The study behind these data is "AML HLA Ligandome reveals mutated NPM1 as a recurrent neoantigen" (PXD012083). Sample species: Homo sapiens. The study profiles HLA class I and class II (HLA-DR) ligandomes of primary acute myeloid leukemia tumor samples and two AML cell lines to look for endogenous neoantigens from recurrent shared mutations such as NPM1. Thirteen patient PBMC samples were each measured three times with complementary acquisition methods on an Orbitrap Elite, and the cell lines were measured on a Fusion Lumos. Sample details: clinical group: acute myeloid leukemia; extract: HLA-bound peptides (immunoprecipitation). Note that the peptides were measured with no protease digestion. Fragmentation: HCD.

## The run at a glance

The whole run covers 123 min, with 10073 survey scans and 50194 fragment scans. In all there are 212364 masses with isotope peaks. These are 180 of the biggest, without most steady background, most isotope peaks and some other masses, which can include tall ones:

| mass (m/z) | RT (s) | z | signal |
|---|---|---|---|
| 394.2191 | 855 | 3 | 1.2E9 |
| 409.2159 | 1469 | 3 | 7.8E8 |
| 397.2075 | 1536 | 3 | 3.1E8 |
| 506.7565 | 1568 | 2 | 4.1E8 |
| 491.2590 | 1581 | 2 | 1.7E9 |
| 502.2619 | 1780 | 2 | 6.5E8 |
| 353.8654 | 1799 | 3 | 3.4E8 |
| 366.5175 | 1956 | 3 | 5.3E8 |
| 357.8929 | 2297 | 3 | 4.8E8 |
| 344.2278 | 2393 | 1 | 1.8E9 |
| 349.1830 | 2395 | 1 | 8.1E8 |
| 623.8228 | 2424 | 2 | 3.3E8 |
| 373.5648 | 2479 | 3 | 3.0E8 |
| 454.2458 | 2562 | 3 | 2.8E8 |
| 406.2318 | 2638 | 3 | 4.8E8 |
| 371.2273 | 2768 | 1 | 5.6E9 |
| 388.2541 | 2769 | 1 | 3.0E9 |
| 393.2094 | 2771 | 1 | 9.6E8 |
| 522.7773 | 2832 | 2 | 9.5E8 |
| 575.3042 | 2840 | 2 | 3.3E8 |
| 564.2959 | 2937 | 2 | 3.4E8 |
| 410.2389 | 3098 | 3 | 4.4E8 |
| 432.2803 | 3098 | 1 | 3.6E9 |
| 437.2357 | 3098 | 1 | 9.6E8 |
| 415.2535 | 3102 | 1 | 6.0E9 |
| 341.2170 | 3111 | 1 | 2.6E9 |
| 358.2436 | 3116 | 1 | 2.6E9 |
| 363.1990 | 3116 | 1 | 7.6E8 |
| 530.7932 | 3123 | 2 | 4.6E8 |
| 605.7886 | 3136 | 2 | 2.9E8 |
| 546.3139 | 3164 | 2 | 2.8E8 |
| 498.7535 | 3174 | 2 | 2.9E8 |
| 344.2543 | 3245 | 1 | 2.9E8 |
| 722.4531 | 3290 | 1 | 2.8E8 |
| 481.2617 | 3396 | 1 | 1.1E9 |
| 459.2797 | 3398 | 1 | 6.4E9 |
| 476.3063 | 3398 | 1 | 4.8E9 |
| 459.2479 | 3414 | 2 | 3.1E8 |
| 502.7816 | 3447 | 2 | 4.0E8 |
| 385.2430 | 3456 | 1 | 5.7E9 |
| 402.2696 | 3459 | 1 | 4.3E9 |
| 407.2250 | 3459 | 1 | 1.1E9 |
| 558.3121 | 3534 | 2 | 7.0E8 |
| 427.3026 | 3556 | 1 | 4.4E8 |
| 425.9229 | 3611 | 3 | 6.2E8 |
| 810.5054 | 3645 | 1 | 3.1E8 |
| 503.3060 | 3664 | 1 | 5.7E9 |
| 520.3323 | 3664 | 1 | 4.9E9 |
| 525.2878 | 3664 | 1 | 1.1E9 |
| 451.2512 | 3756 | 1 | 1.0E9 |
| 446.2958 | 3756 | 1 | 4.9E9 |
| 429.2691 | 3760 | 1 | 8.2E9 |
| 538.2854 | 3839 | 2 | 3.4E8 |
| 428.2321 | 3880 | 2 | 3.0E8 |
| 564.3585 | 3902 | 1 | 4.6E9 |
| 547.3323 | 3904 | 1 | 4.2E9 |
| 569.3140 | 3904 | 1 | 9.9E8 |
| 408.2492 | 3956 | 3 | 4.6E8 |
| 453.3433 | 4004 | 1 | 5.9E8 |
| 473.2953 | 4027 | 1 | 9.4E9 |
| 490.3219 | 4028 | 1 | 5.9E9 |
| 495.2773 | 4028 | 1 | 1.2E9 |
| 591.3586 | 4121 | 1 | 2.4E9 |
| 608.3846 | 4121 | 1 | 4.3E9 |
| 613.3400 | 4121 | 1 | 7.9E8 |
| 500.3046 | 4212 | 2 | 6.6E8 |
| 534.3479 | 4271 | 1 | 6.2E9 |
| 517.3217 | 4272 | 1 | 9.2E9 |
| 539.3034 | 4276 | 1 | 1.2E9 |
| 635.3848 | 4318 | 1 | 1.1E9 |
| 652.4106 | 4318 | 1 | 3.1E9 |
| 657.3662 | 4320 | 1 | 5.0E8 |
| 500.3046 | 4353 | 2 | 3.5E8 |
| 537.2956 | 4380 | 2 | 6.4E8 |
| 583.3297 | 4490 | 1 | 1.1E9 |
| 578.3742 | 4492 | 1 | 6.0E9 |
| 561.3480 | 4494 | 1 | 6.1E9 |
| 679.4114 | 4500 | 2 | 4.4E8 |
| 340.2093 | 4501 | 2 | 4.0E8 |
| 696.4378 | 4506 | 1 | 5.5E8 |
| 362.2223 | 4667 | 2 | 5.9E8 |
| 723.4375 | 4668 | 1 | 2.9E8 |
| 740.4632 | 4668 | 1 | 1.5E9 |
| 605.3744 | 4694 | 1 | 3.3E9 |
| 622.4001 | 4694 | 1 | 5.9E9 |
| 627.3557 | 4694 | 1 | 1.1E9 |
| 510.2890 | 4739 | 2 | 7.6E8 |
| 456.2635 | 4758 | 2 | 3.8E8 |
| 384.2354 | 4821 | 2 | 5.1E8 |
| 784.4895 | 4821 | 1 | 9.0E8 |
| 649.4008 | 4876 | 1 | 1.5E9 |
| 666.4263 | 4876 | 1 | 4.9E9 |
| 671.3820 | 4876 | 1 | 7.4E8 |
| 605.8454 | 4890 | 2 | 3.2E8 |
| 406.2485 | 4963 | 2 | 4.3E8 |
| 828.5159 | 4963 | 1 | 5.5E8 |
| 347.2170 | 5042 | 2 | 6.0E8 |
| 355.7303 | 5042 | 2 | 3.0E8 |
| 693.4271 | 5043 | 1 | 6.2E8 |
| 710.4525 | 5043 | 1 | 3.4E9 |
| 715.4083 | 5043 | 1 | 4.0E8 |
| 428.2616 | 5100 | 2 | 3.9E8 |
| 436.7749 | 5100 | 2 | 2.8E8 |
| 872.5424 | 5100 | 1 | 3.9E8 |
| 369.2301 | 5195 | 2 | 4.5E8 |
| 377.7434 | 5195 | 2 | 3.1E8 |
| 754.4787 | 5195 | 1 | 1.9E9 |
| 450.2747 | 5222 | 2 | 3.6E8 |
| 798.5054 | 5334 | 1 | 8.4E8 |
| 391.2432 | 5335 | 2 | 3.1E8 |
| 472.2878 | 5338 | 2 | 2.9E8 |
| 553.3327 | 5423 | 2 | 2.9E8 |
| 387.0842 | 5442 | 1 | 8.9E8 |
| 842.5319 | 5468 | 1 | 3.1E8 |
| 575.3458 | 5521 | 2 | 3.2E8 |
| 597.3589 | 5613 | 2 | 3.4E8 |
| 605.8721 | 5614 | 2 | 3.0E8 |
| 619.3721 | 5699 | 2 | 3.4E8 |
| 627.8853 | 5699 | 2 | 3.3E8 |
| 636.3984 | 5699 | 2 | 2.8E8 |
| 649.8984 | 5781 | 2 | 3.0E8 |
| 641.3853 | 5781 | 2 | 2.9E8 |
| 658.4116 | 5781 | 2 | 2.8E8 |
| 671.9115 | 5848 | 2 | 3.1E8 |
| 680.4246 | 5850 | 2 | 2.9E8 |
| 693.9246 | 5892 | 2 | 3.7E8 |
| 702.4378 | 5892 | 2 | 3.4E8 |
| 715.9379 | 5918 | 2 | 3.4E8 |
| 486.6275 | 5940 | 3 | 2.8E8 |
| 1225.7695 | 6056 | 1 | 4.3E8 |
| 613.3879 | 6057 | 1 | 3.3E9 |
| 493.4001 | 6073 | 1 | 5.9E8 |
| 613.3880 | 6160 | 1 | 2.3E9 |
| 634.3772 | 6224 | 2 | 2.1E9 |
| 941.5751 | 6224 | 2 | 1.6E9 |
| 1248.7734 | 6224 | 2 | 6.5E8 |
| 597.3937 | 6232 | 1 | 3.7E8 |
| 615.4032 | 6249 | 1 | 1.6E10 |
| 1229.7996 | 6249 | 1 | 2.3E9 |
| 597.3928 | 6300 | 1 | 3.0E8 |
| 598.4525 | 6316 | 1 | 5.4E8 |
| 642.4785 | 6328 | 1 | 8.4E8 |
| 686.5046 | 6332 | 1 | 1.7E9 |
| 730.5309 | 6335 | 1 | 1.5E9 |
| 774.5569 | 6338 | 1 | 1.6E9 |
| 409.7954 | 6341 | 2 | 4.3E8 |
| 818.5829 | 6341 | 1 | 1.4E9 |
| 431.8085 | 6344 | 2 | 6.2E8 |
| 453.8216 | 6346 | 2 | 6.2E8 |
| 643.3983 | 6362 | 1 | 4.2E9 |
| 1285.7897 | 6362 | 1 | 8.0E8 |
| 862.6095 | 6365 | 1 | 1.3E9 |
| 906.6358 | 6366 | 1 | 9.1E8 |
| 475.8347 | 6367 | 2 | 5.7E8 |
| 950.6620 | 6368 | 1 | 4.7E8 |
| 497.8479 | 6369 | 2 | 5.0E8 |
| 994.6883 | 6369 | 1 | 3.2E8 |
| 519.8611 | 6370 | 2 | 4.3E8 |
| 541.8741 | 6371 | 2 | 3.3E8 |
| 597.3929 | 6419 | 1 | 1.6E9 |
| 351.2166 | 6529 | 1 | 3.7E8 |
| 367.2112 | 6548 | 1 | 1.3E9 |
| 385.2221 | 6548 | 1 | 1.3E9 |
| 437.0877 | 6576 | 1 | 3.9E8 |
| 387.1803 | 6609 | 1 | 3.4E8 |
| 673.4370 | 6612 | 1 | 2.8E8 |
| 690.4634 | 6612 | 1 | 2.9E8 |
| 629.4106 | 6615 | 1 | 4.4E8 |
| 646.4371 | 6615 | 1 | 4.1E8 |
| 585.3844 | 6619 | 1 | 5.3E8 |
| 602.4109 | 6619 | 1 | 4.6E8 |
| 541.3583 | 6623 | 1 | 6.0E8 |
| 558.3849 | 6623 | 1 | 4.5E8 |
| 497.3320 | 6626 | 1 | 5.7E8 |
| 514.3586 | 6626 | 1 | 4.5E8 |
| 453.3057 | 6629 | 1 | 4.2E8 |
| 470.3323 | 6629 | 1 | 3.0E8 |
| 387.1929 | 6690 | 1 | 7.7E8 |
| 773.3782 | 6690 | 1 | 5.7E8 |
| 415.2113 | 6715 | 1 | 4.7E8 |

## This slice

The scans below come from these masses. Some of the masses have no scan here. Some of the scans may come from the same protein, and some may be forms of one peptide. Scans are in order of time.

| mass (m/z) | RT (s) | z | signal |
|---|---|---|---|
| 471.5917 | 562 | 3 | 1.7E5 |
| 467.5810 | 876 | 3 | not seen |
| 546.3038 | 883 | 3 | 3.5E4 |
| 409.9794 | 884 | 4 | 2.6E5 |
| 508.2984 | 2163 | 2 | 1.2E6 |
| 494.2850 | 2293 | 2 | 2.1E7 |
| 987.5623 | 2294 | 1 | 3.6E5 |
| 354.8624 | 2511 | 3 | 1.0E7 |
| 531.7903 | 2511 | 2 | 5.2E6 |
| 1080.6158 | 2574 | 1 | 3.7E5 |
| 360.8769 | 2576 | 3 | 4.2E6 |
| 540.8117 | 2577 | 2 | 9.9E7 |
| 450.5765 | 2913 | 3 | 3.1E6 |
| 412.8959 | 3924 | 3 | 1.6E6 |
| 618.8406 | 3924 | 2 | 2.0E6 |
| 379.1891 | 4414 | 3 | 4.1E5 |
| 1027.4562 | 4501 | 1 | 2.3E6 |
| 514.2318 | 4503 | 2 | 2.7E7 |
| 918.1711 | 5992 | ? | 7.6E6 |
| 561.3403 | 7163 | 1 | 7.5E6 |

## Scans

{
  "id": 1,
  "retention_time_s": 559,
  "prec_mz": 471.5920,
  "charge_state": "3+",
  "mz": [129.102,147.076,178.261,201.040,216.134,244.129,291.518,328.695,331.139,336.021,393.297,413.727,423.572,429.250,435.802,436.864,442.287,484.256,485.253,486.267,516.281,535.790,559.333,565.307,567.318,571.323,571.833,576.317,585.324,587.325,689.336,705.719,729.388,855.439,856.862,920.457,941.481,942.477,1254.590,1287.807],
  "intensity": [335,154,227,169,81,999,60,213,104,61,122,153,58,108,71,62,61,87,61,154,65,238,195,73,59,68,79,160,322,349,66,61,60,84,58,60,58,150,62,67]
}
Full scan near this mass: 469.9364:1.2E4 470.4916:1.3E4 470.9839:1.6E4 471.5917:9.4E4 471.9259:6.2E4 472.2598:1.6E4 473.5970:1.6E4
Fragment annotation: 244.129 -> y2, 587.325 -> b6, 585.324 -> b13(2+), 535.790 -> b12(2+), 559.333 -> a6, 576.317 -> b13-H2O(2+), 147.076 -> y1, 413.727 -> y9(2+), 942.477 -> b11, 855.439 -> b10, 216.134 -> int(SK), 729.388 -> y8, 423.572 -> y13(3+)
Best candidate: SGKRSAPGGGSKVPQ (confidence 99%)

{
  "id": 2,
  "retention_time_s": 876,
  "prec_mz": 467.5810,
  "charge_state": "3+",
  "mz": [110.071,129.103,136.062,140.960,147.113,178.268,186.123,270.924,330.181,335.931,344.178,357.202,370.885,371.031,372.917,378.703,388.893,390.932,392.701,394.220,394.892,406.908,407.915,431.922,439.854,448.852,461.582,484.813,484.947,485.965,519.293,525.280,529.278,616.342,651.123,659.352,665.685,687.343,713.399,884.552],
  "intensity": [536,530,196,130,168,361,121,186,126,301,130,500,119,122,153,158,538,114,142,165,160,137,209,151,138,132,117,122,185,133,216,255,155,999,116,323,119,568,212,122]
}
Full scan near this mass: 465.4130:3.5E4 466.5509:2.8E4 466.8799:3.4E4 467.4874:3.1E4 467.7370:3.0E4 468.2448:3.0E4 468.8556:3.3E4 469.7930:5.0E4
Fragment annotation: -
Best candidate: no peptide assigned

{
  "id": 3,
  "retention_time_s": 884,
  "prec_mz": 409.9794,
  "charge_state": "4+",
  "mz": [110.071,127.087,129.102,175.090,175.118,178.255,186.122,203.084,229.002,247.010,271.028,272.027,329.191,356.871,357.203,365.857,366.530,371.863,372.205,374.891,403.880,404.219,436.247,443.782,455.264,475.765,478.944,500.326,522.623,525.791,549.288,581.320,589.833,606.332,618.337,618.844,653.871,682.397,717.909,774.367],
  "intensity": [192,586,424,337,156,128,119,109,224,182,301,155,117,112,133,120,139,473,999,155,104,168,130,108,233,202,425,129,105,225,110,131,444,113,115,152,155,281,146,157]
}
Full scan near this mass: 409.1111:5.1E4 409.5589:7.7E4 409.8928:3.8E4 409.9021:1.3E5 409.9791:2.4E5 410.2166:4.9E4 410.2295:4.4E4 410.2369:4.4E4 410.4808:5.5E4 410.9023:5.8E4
Fragment annotation: 589.833 -> y9(2+), 478.944 -> y12(3+), 129.102 -> y1-H2O, 175.090 -> a2, 682.397 -> y11(2+), 455.264 -> y11(3+), 717.909 -> y12(2+), 581.320 -> y9-NH3(2+), 203.084 -> b2, 522.623 -> y13(3+)
Best candidate: AMAGKTDRKEFVRK (confidence 90%)

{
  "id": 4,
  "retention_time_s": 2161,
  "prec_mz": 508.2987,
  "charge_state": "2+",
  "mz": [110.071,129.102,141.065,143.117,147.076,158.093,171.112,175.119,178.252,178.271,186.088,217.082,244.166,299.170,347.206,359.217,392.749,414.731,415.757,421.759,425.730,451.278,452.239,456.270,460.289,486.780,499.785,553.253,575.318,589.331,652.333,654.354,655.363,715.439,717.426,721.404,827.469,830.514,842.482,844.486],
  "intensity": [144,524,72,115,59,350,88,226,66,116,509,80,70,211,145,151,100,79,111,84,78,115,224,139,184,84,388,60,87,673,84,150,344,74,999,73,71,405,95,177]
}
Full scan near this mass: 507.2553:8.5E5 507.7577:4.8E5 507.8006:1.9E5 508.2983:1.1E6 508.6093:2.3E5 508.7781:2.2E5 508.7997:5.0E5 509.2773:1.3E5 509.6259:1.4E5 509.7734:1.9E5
Fragment annotation: 717.426 -> y6, 589.331 -> y5, 186.088 -> b2, 830.514 -> y7, 499.785 -> precursor-NH3(2+), 158.093 -> a2, 175.119 -> y1, 299.170 -> b3, 460.289 -> y4, 359.217 -> y6(2+), 347.206 -> y3, 451.278 -> y8(2+), 415.757 -> y7(2+)
Best candidate: NAIKEITAR (confidence 99%)

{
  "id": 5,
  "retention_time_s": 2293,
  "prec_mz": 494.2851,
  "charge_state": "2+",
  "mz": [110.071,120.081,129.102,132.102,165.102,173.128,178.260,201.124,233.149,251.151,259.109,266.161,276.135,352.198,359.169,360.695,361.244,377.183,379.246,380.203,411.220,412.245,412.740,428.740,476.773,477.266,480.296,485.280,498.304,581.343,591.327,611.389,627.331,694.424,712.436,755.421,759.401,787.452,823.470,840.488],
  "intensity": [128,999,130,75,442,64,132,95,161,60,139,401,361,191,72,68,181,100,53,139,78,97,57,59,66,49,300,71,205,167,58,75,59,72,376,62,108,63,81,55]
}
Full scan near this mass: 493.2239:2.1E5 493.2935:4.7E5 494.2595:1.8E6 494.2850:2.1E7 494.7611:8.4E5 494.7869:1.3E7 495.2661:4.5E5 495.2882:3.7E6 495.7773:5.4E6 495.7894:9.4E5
Fragment annotation: 120.081 -> imm(F), 266.161 -> int(HK), 712.436 -> y6, 276.135 -> b2, 480.296 -> y4-H2O, 498.304 -> y4, 352.198 -> int(TIH), 361.244 -> y3, 233.149 -> y2, 259.109 -> b2-NH3, 110.071 -> imm(H), 377.183 -> b3, 823.470 -> y7-NH3, 611.389 -> y5, 132.102 -> y1, 694.424 -> y6-H2O, 359.169 -> b3-H2O, 485.280 -> precursor-H2O(2+), 755.421 -> b6, 251.151 -> int(IH), 428.740 -> b7(2+), 627.331 -> b5, 840.488 -> y7, 379.246 -> int(IHK)
Best candidate: FQTIHKTI (confidence 99%)

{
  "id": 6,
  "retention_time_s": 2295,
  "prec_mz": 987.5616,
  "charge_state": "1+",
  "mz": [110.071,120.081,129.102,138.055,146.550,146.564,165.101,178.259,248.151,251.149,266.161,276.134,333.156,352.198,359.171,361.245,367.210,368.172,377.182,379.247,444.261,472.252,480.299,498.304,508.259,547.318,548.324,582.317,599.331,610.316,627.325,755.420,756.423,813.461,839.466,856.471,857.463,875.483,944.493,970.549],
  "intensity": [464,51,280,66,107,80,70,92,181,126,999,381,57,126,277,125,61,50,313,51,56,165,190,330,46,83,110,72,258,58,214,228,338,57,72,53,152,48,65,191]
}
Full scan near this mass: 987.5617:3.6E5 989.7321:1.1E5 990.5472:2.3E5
The same neutral mass as scan 5, at another charge and at about the same time. Shared peaks include that scan's b2, b3, b5, b6, y3 and y4.
Fragment annotation: 266.161 -> int(HK), 110.071 -> imm(H), 276.134 -> b2, 498.304 -> y4, 377.182 -> b3, 599.331 -> a5, 755.420 -> b6, 627.325 -> b5, 472.252 -> b4-H2O, 251.149 -> int(IH), 352.198 -> int(TIH), 361.245 -> y3, 367.210 -> int(HKT), 856.471 -> b7, 379.247 -> int(IHK), 120.081 -> imm(F)
Best candidate: FQTIHKTI (confidence 99%)

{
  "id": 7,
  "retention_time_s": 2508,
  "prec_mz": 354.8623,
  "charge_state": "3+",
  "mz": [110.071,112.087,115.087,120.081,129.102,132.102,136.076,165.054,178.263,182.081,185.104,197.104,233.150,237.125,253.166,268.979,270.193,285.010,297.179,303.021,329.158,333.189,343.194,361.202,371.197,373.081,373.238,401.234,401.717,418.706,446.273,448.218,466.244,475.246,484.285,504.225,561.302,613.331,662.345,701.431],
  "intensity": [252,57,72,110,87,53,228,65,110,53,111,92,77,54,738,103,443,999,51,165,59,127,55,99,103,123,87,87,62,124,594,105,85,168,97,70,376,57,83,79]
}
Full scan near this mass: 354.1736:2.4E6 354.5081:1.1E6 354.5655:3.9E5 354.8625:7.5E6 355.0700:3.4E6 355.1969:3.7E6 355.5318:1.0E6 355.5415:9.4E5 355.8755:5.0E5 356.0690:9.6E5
Fragment annotation: 253.166 -> b2-NH3, 446.273 -> y4, 270.193 -> b2, 561.302 -> y5, 475.246 -> y8(2+), 373.238 -> a3, 401.234 -> b3, 466.244 -> b8(2+), 662.345 -> y6, 233.150 -> y2, 504.225 -> int(RMTD), 329.158 -> b6-NH3(2+), 112.087 -> imm(R-NH3), 132.102 -> y1
Best candidate: IRMTDGRTL (confidence 99%)

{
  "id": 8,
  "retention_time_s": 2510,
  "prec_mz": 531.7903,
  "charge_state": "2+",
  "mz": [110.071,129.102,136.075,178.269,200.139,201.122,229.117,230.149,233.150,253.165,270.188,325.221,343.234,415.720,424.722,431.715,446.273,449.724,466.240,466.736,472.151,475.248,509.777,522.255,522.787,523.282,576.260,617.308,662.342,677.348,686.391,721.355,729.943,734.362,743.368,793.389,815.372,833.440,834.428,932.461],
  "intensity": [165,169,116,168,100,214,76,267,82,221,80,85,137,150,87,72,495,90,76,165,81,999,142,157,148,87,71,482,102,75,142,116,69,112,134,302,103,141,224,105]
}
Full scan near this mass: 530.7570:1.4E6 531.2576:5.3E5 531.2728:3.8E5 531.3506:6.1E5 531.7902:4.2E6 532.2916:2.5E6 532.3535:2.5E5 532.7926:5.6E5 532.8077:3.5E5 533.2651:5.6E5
The same neutral mass as scan 7, at another charge and at about the same time. Recurring here: scan 7's b8(2+), y2, y4, y6 and y8(2+).
Fragment annotation: 475.248 -> y8(2+), 446.273 -> y4, 617.308 -> b5, 793.389 -> y7, 253.165 -> b2-NH3, 466.736 -> y8-NH3(2+), 415.720 -> b7(2+), 522.787 -> precursor-H2O(2+), 932.461 -> y8-NH3, 662.342 -> y6, 523.282 -> precursor-NH3(2+), 233.150 -> y2, 466.240 -> b8(2+)
Best candidate: IRMTDGRTL (confidence 99%)

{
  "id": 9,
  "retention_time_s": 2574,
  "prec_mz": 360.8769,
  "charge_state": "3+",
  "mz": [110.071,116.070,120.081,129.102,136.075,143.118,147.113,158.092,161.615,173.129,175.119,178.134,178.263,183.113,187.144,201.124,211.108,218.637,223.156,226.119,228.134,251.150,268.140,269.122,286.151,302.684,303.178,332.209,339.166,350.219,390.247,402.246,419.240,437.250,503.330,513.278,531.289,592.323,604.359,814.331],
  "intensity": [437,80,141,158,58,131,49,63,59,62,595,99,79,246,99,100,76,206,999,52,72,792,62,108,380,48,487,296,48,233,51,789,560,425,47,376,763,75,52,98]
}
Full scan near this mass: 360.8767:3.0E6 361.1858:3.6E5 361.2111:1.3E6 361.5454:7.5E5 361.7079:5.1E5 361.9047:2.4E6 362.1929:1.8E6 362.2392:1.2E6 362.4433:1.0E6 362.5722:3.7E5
Fragment annotation: 223.156 -> a2, 251.150 -> b2, 402.246 -> y3, 531.289 -> y4, 175.119 -> y1, 419.240 -> b4-H2O, 303.178 -> y2, 110.071 -> imm(H), 437.250 -> b4, 286.151 -> y2-NH3, 513.278 -> y4-H2O, 332.209 -> b3-H2O, 183.113 -> int(SI-H2O), 350.219 -> b3, 201.124 -> int(SI), 228.134 -> int(VQ), 158.092 -> y1-NH3, 173.129 -> int(SI-CO)
Best candidate: HIVSIEVQR (confidence 99%)

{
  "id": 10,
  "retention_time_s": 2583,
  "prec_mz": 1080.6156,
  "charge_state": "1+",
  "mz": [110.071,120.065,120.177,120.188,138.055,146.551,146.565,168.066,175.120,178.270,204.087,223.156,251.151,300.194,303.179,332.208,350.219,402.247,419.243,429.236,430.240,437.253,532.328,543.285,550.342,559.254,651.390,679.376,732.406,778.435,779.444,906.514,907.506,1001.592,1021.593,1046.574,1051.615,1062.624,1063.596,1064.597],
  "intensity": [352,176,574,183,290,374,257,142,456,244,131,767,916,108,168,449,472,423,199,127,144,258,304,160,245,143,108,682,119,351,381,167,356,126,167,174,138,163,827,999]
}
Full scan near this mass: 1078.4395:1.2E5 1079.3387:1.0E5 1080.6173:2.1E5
Same neutral mass as scan 9, at another charge and at about the same time. Recurring here: scan 9's b2, b3, b4, y1, y2 and y3.
Fragment annotation: 1064.597 -> precursor-NH3 iso1, 251.151 -> b2, 1063.596 -> precursor-NH3, 223.156 -> a2, 679.376 -> b6, 350.219 -> b3, 175.120 -> y1, 402.247 -> y3, 110.071 -> imm(H), 532.328 -> b5-H2O, 437.253 -> b4, 550.342 -> b5, 419.243 -> b4-H2O, 303.179 -> y2, 906.514 -> b8, 429.236 -> int(VSIE), 300.194 -> int(IVS)
Best candidate: HIVSIEVQR (confidence 99%)

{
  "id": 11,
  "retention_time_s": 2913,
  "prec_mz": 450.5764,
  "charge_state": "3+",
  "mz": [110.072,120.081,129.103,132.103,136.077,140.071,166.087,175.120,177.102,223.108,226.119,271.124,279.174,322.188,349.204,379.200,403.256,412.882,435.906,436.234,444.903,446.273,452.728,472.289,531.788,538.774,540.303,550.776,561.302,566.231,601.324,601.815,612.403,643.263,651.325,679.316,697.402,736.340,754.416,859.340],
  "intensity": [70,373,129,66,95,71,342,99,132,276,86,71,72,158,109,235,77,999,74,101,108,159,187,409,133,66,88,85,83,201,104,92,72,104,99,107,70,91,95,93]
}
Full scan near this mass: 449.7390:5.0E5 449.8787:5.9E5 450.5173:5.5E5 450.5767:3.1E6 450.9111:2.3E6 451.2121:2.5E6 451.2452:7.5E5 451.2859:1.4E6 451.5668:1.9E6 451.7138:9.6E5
Relative to scan 7, the neutral mass is about 287.14 Da heavier. The peaks in common include scan 7's y1, y4 and y5.
Fragment annotation: 452.728 -> b7(2+), 446.273 -> y4, 531.788 -> y9(2+), 444.903 -> precursor-NH3(3+), 601.324 -> y10-NH3(2+), 540.303 -> b4-NH3, 550.776 -> b9-NH3(2+), 561.302 -> y5, 279.174 -> b4(2+), 271.124 -> b2-NH3, 132.103 -> y1
Best candidate: MRIRMTDGRTL (confidence 99%)

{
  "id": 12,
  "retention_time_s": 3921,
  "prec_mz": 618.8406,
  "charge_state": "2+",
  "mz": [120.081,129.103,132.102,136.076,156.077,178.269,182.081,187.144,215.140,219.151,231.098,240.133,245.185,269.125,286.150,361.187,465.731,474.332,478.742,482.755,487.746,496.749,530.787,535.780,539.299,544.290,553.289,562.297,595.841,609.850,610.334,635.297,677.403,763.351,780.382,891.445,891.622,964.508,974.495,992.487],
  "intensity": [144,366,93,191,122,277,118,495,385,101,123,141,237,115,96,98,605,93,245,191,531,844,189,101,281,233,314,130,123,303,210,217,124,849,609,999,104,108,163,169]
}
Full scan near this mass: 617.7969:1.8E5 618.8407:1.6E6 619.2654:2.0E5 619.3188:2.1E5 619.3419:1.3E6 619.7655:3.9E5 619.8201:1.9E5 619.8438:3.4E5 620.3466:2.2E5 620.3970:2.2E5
Fragment annotation: 891.445 -> b6, 763.351 -> b5, 496.749 -> b7(2+), 487.746 -> b7-H2O(2+), 187.144 -> int(TL-CO), 215.140 -> int(TL), 553.289 -> b8(2+), 245.185 -> y2, 544.290 -> b8-H2O(2+), 635.297 -> b4, 610.334 -> precursor-NH3(2+), 136.076 -> imm(Y), 992.487 -> b7, 974.495 -> b7-H2O, 269.125 -> b2-NH3, 286.150 -> b2, 474.332 -> y4, 132.102 -> y1
Best candidate: ERYWQKTLL (confidence 99%)

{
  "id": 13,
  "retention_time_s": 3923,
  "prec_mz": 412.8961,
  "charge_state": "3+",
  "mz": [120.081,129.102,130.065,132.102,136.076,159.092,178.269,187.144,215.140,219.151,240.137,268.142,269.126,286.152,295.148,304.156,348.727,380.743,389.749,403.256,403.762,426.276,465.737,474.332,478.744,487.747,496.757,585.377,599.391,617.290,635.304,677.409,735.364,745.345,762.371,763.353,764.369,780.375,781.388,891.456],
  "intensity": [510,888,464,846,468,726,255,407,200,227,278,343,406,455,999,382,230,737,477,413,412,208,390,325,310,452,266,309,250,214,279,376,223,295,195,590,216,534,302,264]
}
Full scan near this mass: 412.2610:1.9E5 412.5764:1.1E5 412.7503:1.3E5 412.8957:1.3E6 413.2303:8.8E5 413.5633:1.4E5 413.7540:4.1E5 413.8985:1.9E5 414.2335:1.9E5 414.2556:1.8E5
Same neutral mass as scan 12, at another charge and at about the same time. Recurring here: that scan's b2, b4, b5, b6, b7(2+), y1 and y4.
Fragment annotation: 132.102 -> y1, 159.092 -> imm(W), 763.353 -> b5, 136.076 -> imm(Y), 286.152 -> b2, 487.747 -> b7-H2O(2+), 269.126 -> b2-NH3, 268.142 -> b2-H2O, 474.332 -> y4, 745.345 -> b5-H2O, 635.304 -> b4, 496.757 -> b7(2+), 891.456 -> b6, 735.364 -> a5, 617.290 -> b4-H2O
Best candidate: ERYWQKTLL (confidence 99%)

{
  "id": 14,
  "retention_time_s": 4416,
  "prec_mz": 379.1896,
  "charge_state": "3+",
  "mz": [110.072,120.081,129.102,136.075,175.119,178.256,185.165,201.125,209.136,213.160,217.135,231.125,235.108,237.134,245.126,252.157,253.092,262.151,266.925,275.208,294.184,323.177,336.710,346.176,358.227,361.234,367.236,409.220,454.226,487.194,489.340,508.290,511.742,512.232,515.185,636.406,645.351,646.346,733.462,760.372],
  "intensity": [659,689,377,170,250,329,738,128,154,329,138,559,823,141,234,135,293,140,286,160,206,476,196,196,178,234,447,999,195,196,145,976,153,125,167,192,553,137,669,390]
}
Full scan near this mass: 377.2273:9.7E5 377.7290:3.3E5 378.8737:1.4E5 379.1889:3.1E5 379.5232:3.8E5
Fragment annotation: 409.220 -> y3, 508.290 -> y4, 235.108 -> int(FS), 120.081 -> imm(F), 110.072 -> imm(H), 645.351 -> y5, 323.177 -> y5(2+), 760.372 -> y6, 253.092 -> int(DH), 175.119 -> y1, 245.126 -> y2-NH3, 454.226 -> y7(2+), 515.185 -> int(DFDH), 511.742 -> y8(2+), 237.134 -> int(HV), 262.151 -> y2, 201.125 -> a2
Best candidate: IDFDHVFSR (confidence 99%)

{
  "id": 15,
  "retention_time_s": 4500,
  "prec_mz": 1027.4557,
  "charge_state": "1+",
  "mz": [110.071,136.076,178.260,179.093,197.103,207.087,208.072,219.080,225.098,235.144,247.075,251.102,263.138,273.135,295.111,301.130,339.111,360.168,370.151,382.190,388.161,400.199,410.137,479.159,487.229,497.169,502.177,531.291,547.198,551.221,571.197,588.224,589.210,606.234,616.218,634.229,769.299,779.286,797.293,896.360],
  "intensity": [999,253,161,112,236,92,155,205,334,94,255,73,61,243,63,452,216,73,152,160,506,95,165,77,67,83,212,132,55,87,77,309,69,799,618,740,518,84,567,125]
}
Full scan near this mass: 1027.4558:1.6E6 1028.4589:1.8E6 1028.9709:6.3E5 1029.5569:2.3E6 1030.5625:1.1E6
Fragment annotation: 110.071 -> imm(H), 606.234 -> a5, 634.229 -> b5, 616.218 -> b5-H2O, 797.293 -> b6, 769.299 -> a6, 388.161 -> int(YSH), 301.130 -> int(HY), 225.098 -> int(SH), 247.075 -> b2, 136.076 -> imm(Y), 273.135 -> int(HY-CO), 197.103 -> int(SH-CO), 219.080 -> a2, 410.137 -> b3, 370.151 -> int(YSH-H2O), 531.291 -> y4, 896.360 -> b7, 400.199 -> int(HYV), 235.144 -> int(YV-CO), 207.087 -> int(SH-H2O), 551.221 -> int(YSHY), 779.286 -> b6-H2O, 497.169 -> b4, 479.159 -> b4-H2O, 251.102 -> int(YS), 487.229 -> int(SHYV), 295.111 -> int(MY), 263.138 -> int(YV)
Best candidate: DMYSHYVL (confidence 99%)

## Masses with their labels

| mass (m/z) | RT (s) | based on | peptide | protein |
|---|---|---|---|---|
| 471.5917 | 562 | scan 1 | SGKRSAPGGGSKVPQ | NPM1 |
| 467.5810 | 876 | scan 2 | not assigned | - |
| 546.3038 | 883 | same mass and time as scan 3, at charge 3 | AMAGKTDRKEFVRK | SDAD1 |
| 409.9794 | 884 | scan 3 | AMAGKTDRKEFVRK | SDAD1 |
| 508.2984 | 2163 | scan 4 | NAIKEITAR | SDAD1 |
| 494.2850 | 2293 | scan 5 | FQTIHKTI | LSM12 |
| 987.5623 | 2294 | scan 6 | FQTIHKTI | LSM12 |
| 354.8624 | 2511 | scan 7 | IRMTDGRTL | NAA38 |
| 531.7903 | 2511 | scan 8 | IRMTDGRTL | NAA38 |
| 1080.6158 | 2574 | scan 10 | HIVSIEVQR | NAA38 |
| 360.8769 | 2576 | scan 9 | HIVSIEVQR | NAA38 |
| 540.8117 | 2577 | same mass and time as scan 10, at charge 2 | HIVSIEVQR | NAA38 |
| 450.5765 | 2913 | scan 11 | MRIRMTDGRTL | NAA38 |
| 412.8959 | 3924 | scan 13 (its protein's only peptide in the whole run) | ERYWQKTLL | PLXND1 (rests on one peptide) |
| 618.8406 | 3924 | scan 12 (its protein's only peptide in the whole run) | ERYWQKTLL | PLXND1 (rests on one peptide) |
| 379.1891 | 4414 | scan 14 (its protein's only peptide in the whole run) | IDFDHVFSR | CRAMP1 (rests on one peptide) |
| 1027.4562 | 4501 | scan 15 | DMYSHYVL | MID1IP1 |
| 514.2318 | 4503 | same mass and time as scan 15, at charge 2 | DMYSHYVL | MID1IP1 |
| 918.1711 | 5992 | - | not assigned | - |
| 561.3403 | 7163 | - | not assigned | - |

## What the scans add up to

- Scans 3 and 4: 2 peptides of Protein SDA1 homolog (SDAD1, Q9NVU7). These scans cover residues 396-404 and 617-630 of its 687 residues.
- Scans 7, 8, 9, 10 and 11: 3 peptides of N-alpha-acetyltransferase 38, NatC auxiliary subunit (NAA38, Q9BRA0). These scans cover residues 53-63 and 108-116 of its 125 residues.